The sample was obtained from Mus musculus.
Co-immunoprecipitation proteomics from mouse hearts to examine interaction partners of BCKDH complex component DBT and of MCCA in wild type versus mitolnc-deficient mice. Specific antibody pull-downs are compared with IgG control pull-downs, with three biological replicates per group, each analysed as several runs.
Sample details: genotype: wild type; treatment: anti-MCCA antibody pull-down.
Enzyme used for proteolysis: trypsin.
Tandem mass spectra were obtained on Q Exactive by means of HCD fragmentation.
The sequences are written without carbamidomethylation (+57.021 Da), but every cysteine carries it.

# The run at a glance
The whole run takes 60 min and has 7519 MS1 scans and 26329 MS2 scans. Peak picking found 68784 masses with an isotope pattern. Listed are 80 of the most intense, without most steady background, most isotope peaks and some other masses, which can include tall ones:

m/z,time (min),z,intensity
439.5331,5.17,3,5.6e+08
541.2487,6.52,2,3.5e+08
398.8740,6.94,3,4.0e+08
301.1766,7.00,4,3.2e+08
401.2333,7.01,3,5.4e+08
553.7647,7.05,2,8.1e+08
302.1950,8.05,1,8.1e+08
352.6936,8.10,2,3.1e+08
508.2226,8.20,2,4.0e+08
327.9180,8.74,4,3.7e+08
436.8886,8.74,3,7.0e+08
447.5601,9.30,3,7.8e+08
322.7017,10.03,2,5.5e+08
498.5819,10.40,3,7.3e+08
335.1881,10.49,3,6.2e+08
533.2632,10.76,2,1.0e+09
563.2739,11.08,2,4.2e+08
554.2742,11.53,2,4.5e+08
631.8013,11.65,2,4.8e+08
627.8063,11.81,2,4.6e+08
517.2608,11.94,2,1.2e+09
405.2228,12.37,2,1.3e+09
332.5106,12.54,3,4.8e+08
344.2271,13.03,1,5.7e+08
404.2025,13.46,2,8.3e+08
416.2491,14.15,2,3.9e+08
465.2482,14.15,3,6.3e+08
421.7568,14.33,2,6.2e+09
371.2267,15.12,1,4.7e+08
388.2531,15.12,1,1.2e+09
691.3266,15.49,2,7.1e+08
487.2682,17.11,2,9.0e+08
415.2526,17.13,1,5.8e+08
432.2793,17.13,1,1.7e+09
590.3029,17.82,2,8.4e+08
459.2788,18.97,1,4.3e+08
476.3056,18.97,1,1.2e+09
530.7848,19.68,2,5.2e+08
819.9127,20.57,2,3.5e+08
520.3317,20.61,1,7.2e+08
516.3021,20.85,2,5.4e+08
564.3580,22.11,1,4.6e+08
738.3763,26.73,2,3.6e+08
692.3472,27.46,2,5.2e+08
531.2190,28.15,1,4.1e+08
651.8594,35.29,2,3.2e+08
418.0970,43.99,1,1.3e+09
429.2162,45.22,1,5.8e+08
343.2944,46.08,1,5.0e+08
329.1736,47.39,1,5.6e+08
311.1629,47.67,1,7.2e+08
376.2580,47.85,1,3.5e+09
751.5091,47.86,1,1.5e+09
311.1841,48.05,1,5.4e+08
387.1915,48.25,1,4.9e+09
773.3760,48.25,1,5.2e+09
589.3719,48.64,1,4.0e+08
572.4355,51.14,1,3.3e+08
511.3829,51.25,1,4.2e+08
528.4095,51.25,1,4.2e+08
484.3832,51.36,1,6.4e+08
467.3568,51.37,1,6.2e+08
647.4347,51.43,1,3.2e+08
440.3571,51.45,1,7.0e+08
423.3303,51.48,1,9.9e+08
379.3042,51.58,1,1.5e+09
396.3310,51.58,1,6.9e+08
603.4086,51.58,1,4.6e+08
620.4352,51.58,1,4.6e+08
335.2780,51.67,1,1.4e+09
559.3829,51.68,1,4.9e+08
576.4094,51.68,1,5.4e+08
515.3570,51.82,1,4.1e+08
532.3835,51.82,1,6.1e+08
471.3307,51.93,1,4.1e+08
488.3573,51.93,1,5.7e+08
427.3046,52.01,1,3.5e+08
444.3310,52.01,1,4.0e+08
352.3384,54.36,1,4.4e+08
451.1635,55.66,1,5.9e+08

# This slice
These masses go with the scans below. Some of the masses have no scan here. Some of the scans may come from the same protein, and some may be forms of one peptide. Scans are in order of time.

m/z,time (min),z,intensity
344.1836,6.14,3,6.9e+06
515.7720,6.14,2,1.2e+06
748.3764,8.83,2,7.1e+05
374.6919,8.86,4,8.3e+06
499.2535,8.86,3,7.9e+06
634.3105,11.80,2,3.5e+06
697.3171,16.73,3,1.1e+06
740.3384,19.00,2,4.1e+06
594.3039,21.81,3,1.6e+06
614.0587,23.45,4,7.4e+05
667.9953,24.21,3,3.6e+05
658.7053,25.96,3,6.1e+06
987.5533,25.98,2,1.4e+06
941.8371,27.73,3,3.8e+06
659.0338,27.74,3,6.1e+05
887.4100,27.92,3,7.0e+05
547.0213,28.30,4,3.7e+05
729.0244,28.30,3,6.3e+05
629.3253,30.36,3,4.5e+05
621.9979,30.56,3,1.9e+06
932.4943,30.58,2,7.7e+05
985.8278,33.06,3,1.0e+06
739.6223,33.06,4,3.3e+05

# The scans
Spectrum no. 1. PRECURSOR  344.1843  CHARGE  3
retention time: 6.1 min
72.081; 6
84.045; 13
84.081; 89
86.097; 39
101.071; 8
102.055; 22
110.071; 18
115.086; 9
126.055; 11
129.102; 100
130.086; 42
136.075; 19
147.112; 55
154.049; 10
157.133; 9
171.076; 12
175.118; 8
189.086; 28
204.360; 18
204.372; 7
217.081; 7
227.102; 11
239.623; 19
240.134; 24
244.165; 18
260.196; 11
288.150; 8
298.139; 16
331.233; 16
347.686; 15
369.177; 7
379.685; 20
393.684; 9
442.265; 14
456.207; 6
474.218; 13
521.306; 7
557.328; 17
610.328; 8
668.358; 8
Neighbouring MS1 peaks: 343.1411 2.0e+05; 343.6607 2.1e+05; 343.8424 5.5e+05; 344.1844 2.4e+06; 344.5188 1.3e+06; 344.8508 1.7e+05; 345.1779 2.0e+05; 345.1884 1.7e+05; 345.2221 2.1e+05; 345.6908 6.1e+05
Sequence: SEKEPEAIK
Conf.: very high, 99%
Protein: Titin (Ttn, A2ASS6)
Peak assignments: 129.102 y1-H2O, 84.081 K-NH3 immonium, 147.112 y1, 130.086 y1-NH3, 86.097 L/I immonium, 189.086 a2, 102.055 E immonium, 557.328 y5, 331.233 y3, 298.139 internal PEA, 442.265 y4-H2O, 84.045 E-H2O immonium, 474.218 b4, 260.196 y2, 668.358 y6-H2O, 217.081 b2, 456.207 b4-H2O

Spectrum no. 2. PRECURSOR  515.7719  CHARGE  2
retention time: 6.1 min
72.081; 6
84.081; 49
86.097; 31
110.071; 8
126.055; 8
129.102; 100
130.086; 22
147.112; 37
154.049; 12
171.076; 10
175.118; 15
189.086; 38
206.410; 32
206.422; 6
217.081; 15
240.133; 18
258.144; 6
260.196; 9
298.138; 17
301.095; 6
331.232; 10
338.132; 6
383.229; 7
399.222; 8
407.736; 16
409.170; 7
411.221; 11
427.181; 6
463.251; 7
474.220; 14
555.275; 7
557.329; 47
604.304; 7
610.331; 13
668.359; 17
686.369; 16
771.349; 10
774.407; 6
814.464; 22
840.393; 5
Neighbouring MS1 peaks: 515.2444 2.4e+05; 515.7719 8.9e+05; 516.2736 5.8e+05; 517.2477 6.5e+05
The same neutral mass as scan 1, at another charge and at about the same time. The peaks in common include that scan's b2, b4, y1, y2, y3 and y5.
Sequence: SEKEPEAIK
Conf.: very high, 99%
Protein: Titin (Ttn, A2ASS6)
Peak assignments: 129.102 y1-H2O, 84.081 K-NH3 immonium, 557.329 y5, 189.086 a2, 147.112 y1, 86.097 L/I immonium, 130.086 y1-NH3, 814.464 y7, 240.133 internal EK-H2O, 298.138 internal PEA, 668.359 y6-H2O, 686.369 y6, 407.736 y7++, 217.081 b2, 474.220 b4, 411.221 internal PEAI, 771.349 b7, 331.232 y3, 260.196 y2, 399.222 y7-NH3++, 463.251 y8-H2O++, 258.144 internal EK, 427.181 internal EPEA

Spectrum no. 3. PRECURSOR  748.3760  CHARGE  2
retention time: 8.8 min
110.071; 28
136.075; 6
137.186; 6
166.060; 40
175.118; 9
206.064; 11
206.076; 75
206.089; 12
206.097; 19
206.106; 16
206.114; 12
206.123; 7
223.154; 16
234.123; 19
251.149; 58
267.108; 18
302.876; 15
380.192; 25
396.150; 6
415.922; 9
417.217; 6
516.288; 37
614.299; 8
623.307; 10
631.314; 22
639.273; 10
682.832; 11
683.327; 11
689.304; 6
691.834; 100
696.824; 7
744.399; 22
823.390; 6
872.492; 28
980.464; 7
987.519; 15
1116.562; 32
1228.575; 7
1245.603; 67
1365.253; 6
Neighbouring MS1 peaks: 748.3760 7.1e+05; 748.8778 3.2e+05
Sequence: IHEEDKIDVQGGR
Conf.: very high, 99%
Protein: Titin (Ttn, A2ASS6)
Peak assignments: 691.834 y12++, 1245.603 y11, 251.149 b2, 516.288 y5, 1116.562 y10, 110.071 H immonium, 872.492 y8, 380.192 b3, 631.314 y6, 744.399 y7, 267.108 internal HE, 223.154 a2, 987.519 y9, 683.327 y12-NH3++, 682.832 y12-H2O++, 623.307 y11++, 175.118 y1, 1228.575 y11-NH3, 980.464 b8, 396.150 internal HEE, 417.217 y4

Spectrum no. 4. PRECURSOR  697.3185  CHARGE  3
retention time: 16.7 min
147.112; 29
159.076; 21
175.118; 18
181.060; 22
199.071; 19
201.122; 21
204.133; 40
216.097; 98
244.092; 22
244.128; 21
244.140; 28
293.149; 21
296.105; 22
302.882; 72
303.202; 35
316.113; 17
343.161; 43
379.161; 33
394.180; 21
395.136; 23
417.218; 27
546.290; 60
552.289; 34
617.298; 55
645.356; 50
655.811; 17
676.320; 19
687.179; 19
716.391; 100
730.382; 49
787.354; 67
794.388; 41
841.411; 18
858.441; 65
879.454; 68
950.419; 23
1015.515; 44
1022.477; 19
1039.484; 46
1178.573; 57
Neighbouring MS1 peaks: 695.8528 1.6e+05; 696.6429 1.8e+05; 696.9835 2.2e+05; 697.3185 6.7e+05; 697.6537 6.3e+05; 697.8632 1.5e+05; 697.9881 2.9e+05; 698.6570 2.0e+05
Sequence: VDKGDSGQYTCYAVNEVGK
Conf.: very high, 99%
Protein: Titin (Ttn, A2ASS6)
Peak assignments: 716.391 y7, 879.454 y8, 787.354 b8, 546.290 y5, 645.356 y6, 1039.484 y9, 343.161 internal VNE, 204.133 y2, 303.202 y3, 147.112 y1, 950.419 b9, 395.136 internal CYA, 394.180 b8++

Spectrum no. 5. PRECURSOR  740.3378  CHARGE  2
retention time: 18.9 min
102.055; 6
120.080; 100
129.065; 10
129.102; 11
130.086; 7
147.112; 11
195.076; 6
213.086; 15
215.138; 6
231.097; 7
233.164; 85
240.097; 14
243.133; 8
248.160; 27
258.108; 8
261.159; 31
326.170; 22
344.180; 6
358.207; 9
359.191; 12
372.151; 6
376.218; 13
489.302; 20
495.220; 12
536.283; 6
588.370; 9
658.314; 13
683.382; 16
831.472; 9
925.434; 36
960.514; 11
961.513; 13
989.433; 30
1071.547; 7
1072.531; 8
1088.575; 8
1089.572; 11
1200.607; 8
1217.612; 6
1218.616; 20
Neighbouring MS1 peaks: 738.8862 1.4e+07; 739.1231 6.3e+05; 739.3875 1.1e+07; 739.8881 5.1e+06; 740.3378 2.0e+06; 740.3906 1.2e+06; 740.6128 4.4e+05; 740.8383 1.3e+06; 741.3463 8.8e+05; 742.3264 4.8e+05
Sequence: ETLFPSM(+15.99)PEEQR
Conf.: high, 90%
Protein: Titin (Ttn, A2ASS6)
Peak assignments: 120.080 F immonium, 925.434 y8-CH4SO, 989.433 y8, 326.170 b3-H2O, 213.086 b2-H2O, 658.314 y5, 495.220 y8++, 231.097 b2, 102.055 a1, 344.180 b3

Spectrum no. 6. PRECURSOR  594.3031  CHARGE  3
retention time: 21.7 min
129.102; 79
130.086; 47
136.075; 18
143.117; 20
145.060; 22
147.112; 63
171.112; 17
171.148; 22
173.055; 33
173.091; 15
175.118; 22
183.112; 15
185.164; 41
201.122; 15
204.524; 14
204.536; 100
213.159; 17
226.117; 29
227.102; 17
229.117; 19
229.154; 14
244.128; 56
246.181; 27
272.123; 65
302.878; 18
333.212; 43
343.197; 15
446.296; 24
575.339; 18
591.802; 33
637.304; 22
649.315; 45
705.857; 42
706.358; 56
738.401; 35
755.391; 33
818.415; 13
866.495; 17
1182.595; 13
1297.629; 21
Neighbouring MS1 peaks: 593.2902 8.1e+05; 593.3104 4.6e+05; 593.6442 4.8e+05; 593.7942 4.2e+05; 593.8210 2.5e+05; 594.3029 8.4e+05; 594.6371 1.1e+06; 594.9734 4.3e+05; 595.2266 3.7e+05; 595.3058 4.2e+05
Sequence: N(+0.98)GVVLDSNDKYEISVK
Conf.: high, 95%
Protein: Titin (Ttn, A2ASS6)
Peak assignments: 129.102 y1-H2O, 272.123 b3, 147.112 y1, 244.128 a3, 706.358 y12++ isotope, 130.086 y1-NH3, 649.315 y11++, 333.212 y3, 705.857 y12++, 185.164 internal VL-CO, 738.401 y6, 173.055 b2, 755.391 y13++, 591.802 y10++, 246.181 y2, 446.296 y4, 145.060 a2, 1297.629 y11, 229.117 internal LD, 575.339 y5, 136.075 Y immonium, 866.495 y7, 213.159 internal VL, 201.122 internal IS, 183.112 internal IS-H2O, 229.154 y2-NH3, 1182.595 y10

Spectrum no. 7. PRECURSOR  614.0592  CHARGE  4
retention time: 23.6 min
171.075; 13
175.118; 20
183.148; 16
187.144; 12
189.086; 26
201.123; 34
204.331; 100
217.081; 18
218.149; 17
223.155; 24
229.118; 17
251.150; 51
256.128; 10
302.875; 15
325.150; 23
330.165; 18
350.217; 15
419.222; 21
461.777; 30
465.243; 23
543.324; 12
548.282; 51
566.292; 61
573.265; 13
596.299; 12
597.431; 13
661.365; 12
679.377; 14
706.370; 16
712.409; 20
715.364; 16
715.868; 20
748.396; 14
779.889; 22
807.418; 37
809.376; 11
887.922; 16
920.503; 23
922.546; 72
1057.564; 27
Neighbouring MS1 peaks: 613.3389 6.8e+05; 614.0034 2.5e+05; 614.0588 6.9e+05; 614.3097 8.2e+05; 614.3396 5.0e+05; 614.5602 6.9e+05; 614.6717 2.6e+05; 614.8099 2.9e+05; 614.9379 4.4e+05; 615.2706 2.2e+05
Sequence: HLVDTISEEGDTVHLTSSISNAK
Conf.: very high, 99%
Protein: Titin (Ttn, A2ASS6)
Peak assignments: 566.292 b5, 251.150 b2, 548.282 b5-H2O, 807.418 y8, 201.123 y2-NH3, 1057.564 y10, 189.086 internal TS, 223.155 a2, 465.243 b4, 920.503 y9, 779.889 y15++, 419.222 y4, 715.868 y14++ isotope, 330.165 internal DTI, 217.081 internal DT, 218.149 y2, 887.922 y17++, 706.370 y7, 715.364 y14++, 350.217 b3, 748.396 b7-H2O, 679.377 b6, 171.075 internal TS-H2O, 661.365 b6-H2O

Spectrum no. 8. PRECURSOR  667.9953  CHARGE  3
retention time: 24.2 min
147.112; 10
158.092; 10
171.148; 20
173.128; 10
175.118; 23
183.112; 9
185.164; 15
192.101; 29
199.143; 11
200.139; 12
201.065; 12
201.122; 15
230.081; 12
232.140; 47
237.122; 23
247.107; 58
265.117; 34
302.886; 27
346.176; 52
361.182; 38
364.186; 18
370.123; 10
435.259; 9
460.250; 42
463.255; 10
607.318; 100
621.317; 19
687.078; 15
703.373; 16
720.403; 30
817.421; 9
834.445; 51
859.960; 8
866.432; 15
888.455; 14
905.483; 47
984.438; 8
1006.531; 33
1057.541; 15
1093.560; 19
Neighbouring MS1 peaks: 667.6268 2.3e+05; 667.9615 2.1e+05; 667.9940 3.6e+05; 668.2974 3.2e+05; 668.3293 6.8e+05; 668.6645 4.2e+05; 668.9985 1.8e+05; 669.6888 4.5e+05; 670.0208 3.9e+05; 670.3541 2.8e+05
Sequence: YTVVAGGNM(+15.99)STANLFVEGR
Conf.: very high, 99%
Protein: Titin (Ttn, A2ASS6)
Peak assignments: 607.318 y5, 247.107 b2-H2O, 346.176 b3-H2O, 834.445 y7, 232.140 y2, 905.483 y8, 460.250 y4, 361.182 y3, 265.117 b2, 1006.531 y9, 720.403 y6, 237.122 a2, 175.118 y1, 171.148 internal VV-CO, 1093.560 y10, 364.186 b3, 703.373 y6-NH3, 201.122 internal TV, 888.455 y8-NH3, 199.143 internal VV, 463.255 b4, 173.128 internal TV-CO, 158.092 y1-NH3, 183.112 internal TV-H2O, 435.259 a4, 817.421 y7-NH3

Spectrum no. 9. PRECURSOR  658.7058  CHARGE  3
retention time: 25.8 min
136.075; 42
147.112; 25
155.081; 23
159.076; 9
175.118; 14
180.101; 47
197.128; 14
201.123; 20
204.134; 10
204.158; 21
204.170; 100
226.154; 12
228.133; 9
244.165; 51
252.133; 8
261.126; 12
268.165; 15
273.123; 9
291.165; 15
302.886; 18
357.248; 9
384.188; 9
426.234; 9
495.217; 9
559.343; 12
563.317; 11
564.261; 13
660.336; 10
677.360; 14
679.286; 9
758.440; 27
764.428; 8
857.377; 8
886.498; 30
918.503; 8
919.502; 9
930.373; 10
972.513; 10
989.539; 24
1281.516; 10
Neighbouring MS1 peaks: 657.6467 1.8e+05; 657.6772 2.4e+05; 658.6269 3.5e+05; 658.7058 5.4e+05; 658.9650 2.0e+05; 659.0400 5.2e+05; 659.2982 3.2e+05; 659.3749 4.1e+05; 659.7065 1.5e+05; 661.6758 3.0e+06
Sequence: GPPPTLNLQAVQAQTTLPK
Conf.: very high, 99%
Protein: Titin (Ttn, A2ASS6)
Peak assignments: 244.165 y2, 886.498 y8, 758.440 y7, 147.112 y1, 989.539 b10, 155.081 b2, 677.360 b7, 559.343 y5, 226.154 y2-H2O, 563.317 b6, 660.336 b7-NH3, 972.513 b10-NH3, 919.502 b9 isotope, 357.248 y3, 426.234 internal PTLN, 918.503 b9, 252.133 b3

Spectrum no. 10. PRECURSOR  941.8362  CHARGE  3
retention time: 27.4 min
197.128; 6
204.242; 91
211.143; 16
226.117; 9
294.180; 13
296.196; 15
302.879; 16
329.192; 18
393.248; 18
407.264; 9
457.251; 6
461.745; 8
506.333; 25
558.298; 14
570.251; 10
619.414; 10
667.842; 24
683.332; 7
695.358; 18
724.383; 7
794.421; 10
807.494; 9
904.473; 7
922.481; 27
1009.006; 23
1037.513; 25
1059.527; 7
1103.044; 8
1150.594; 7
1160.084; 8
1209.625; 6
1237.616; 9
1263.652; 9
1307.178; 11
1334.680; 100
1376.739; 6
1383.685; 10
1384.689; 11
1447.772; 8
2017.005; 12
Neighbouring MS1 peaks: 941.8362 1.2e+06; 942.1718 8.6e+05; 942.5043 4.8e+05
Sequence: LPPVVLSTPQGTGELPSIDGAVHTQPGR
Conf.: very high, 99%
Protein: Titin (Ttn, A2ASS6)
Peak assignments: 1334.680 y13, 922.481 y9, 1037.513 y10, 506.333 b5, 667.842 y13++, 1009.006 y20++, 695.358 y6, 393.248 internal PPVV, 329.192 y3, 211.143 b2, 296.196 internal PVV, 558.298 y5, 294.180 internal PPV, 2017.005 y20, 1307.178 y26++, 570.251 internal PQGTGE, 794.421 y7, 619.414 b6, 1237.616 y12, 407.264 b4, 226.117 internal PQ, 807.494 b8, 461.745 y9++, 1103.044 y22++, 1447.772 y14, 724.383 y14++, 904.473 y9-H2O, 1059.527 y21++, 1150.594 y11, 457.251 y4, 1376.739 b14, 197.128 internal PV

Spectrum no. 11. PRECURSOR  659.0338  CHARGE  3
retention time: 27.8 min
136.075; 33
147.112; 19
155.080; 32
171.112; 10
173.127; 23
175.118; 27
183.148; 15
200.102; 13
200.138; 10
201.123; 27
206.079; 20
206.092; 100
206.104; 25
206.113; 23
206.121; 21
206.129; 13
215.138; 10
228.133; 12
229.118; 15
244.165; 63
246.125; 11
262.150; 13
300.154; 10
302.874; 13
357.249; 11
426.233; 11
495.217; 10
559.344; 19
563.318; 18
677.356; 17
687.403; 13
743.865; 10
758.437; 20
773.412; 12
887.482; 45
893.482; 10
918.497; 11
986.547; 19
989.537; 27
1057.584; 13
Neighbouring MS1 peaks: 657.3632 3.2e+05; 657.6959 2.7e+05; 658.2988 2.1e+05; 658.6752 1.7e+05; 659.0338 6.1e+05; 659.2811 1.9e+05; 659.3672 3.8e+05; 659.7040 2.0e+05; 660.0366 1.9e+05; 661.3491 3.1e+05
Compared with scan 9, this peptide measures about 0.98 Da heavier. The peaks in common include that scan's b7, b9, b10, y1, y2, y3, y5 and y7. Shifted by that mass: that scan's y8 to 887.482.
Sequence: GPPPTLNLQAVQ(+0.98)AQTTLPK
Conf.: very high, 99%
Protein: Titin (Ttn, A2ASS6)
Peak assignments: 244.165 y2, 887.482 y8, 155.080 b2, 201.123 internal VQ(+0.98)-CO, 989.537 b10, 758.437 y7, 986.547 y9, 147.112 y1, 559.344 y5, 563.318 b6, 677.356 b7, 229.118 internal VQ(+0.98), 1057.584 y10, 687.403 y6, 200.102 internal QA, 228.133 internal LN, 773.412 b8-NH3, 357.249 y3, 426.233 internal PTLN, 918.497 b9, 200.138 internal LN-CO, 171.112 internal AV, 215.138 internal TL, 300.154 internal AVQ(+0.98)

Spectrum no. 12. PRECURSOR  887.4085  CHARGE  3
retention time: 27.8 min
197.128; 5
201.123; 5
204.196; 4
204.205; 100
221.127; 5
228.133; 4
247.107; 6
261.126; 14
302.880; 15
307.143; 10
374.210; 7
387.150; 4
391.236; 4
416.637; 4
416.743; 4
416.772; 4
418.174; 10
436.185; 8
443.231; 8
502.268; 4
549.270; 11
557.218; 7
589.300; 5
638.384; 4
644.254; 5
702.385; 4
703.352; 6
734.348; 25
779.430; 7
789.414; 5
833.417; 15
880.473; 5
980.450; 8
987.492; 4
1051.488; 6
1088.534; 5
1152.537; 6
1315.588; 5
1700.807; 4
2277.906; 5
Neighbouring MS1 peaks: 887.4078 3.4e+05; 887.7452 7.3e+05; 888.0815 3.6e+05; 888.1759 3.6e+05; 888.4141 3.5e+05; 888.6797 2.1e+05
Sequence: LM(+15.99)LQSISPSDAGEYTAM(+15.99)VGQLECK
Conf.: very high, 99%
Protein: Titin (Ttn, A2ASS6)
Peak assignments: 734.348 y6, 833.417 y7, 261.126 b2, 549.270 y4, 307.143 y2, 418.174 y3-H2O, 980.450 y8, 436.185 y3, 557.218 internal PSDAGE, 374.210 b3, 1152.537 y10, 1051.488 y9, 197.128 b2-CH4SO, 1088.534 b10, 589.300 b5, 201.123 internal SI, 1315.588 y11, 789.414 b7, 702.385 b6, 638.384 b6-CH4SO, 502.268 b4, 987.492 y9-CH4SO, 387.150 internal SPSD

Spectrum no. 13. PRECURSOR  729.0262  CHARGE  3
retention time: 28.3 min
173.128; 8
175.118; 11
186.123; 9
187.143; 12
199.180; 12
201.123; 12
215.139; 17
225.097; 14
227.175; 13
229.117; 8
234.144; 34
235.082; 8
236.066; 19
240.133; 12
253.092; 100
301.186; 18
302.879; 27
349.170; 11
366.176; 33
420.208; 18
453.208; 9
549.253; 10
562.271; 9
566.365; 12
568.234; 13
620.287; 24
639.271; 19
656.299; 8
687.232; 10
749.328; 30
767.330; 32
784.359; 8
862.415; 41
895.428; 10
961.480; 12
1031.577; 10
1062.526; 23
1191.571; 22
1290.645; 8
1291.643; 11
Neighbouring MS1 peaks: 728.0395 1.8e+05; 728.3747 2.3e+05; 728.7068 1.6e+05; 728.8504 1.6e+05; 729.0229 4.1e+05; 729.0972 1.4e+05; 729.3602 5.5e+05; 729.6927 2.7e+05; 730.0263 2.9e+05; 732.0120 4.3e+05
Sequence: DHLSDAQKVETVIEAEADSK
Conf.: very high, 99%
Protein: Titin (Ttn, A2ASS6)
Peak assignments: 253.092 b2, 862.415 y8, 234.144 y2, 366.176 b3, 767.330 b7, 749.328 y7, 620.287 y6, 1062.526 y10, 1191.571 y11, 639.271 b6, 420.208 y4, 225.097 a2, 568.234 b5, 961.480 y9, 201.123 internal LS, 1291.643 y12 isotope, 349.170 y3, 549.253 y5, 895.428 b8, 453.208 b4, 562.271 b10++, 235.082 b2-H2O, 173.128 internal LS-CO, 1290.645 y12, 229.117 internal VE

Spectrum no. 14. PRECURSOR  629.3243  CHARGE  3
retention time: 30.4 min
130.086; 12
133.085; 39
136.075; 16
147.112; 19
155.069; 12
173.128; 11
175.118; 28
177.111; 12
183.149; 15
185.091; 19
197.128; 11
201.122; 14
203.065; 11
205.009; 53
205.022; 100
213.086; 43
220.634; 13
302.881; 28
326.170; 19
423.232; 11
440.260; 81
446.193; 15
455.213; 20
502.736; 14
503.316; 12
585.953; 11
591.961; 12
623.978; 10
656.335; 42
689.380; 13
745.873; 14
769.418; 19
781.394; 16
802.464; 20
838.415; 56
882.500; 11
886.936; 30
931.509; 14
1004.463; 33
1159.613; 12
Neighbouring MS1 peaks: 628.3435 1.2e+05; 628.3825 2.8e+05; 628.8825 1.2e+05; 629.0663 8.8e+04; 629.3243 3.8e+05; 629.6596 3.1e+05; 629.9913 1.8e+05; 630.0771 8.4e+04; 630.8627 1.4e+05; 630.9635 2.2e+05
Sequence: LPNANETLELLSEPPAR and a sodium ion in place of a proton (+21.982 Da), position not fixed by the fragments
Conf.: high, 90%
Protein: Titin (Ttn, A2ASS6)
Peak assignments: 440.260 y4, 838.415 y15++, 656.335 y6, 1004.463 b9, 886.936 y16++, 175.118 y1, 769.418 y7, 781.394 y14++, 183.149 a2, 745.873 y13++, 220.634 y4++, 423.232 y4-NH3, 882.500 y8

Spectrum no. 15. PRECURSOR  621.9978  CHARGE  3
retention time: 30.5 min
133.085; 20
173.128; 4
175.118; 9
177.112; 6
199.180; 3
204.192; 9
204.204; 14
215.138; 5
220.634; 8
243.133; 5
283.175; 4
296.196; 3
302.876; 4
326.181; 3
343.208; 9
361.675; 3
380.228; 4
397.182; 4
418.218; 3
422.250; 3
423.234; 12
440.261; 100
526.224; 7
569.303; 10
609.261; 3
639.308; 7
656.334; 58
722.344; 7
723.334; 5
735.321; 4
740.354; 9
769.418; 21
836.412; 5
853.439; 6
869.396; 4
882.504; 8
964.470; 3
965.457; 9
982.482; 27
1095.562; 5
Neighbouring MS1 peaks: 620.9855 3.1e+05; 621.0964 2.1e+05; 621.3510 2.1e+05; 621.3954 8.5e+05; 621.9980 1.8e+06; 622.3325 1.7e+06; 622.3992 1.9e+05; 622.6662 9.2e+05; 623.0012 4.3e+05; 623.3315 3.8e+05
Against scan 14, this peptide measures about 21.98 Da lighter. The peaks in common include that scan's y1, y4, y4++, y6, y7 and y8. Shifted by that mass: scan 14's b9 to 982.482.
Sequence: LPNANETLELLSEPPAR
Conf.: very high, 99%
Protein: Titin (Ttn, A2ASS6)
Peak assignments: 440.261 y4, 656.334 y6, 982.482 b9, 769.418 y7, 423.234 y4-NH3, 569.303 y5, 740.354 b7, 343.208 y3, 175.118 y1, 965.457 b9-NH3, 220.634 y4++, 882.504 y8, 722.344 b7-H2O, 526.224 internal PNANE, 639.308 b6, 853.439 b8, 243.133 internal LE, 723.334 b7-NH3, 215.138 internal TL, 836.412 b8-NH3, 1095.562 b10, 397.182 internal PNAN, 964.470 b9-H2O, 422.250 y4-H2O, 326.181 y3-NH3

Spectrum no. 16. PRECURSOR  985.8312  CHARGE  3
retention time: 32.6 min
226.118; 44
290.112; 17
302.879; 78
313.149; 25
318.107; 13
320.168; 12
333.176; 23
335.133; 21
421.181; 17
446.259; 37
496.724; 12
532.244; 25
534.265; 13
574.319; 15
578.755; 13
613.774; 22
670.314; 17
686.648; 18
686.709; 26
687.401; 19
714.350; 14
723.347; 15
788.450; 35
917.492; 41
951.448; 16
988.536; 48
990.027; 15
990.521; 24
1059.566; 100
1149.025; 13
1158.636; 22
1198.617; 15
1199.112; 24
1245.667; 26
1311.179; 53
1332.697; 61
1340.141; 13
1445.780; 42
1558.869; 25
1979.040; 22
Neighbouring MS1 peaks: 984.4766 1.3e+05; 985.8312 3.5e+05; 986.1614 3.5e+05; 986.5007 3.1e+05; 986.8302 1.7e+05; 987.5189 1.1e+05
Sequence: GNYPQSSTAAPDHALLSSVAAETLQLGEK
Conf.: high, 90%
Protein: Titin (Ttn, A2ASS6)
Peak assignments: 1059.566 y10, 1332.697 y13, 1311.179 y26++, 988.536 y9, 226.118 internal PQ, 1445.780 y14, 917.492 y8, 446.259 y4, 788.450 y7, 1245.667 y12, 313.149 internal PQS, 1558.869 y15, 990.521 y19++ isotope, 1199.112 y24++ isotope, 333.176 y3, 1979.040 y19, 1158.636 y11, 335.133 b3, 687.401 y6, 421.181 internal APDH, 574.319 y5, 990.027 y19++, 1198.617 y24++, 534.265 internal PDHAL, 318.107 b3-NH3

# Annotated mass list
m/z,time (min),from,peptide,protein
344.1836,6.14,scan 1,SEKEPEAIK,Ttn
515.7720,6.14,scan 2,SEKEPEAIK,Ttn
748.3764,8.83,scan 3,IHEEDKIDVQGGR,Ttn
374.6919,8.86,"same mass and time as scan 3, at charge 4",IHEEDKIDVQGGR,Ttn
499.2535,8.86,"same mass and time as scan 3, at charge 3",IHEEDKIDVQGGR,Ttn
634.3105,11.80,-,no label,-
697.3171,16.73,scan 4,VDKGDSGQYTCYAVNEVGK,Ttn
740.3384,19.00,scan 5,ETLFPSM(+15.99)PEEQR,Ttn
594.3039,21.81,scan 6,N(+0.98)GVVLDSNDKYEISVK,Ttn
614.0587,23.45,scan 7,HLVDTISEEGDTVHLTSSISNAK,Ttn
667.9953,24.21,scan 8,YTVVAGGNM(+15.99)STANLFVEGR,Ttn
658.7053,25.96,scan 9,GPPPTLNLQAVQAQTTLPK,Ttn
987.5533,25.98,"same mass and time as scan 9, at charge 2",GPPPTLNLQAVQAQTTLPK,Ttn
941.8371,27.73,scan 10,LPPVVLSTPQGTGELPSIDGAVHTQPGR,Ttn
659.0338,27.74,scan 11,GPPPTLNLQAVQ(+0.98)AQTTLPK,Ttn
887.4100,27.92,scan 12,LM(+15.99)LQSISPSDAGEYTAM(+15.99)VGQLECK,Ttn
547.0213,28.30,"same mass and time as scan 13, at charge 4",DHLSDAQKVETVIEAEADSK,Ttn
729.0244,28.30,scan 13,DHLSDAQKVETVIEAEADSK,Ttn
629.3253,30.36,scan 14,LPNANETLELLSEPPAR + a sodium ion in place of a proton (+21.982 Da) (site open),Ttn
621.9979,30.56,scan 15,LPNANETLELLSEPPAR,Ttn
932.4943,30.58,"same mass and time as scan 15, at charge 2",LPNANETLELLSEPPAR,Ttn
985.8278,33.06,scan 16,GNYPQSSTAAPDHALLSSVAAETLQLGEK,Ttn
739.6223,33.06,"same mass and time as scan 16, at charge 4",GNYPQSSTAAPDHALLSSVAAETLQLGEK,Ttn

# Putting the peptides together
- Scans 1, 2, 3, 4, 5, 6, 7, 8, 9, 10, 11, 12, 13, 14, 15 and 16: 13 peptides of Titin (Ttn, A2ASS6). These scans cover residues 2749-2764, 2857-2880, 3133-3151, 3480-3496, 3801-3847, 3886-3914, 4023-4031, 4045-4056, 4159-4191, 4256-4278 and 9103-9121 of its 35213 residues.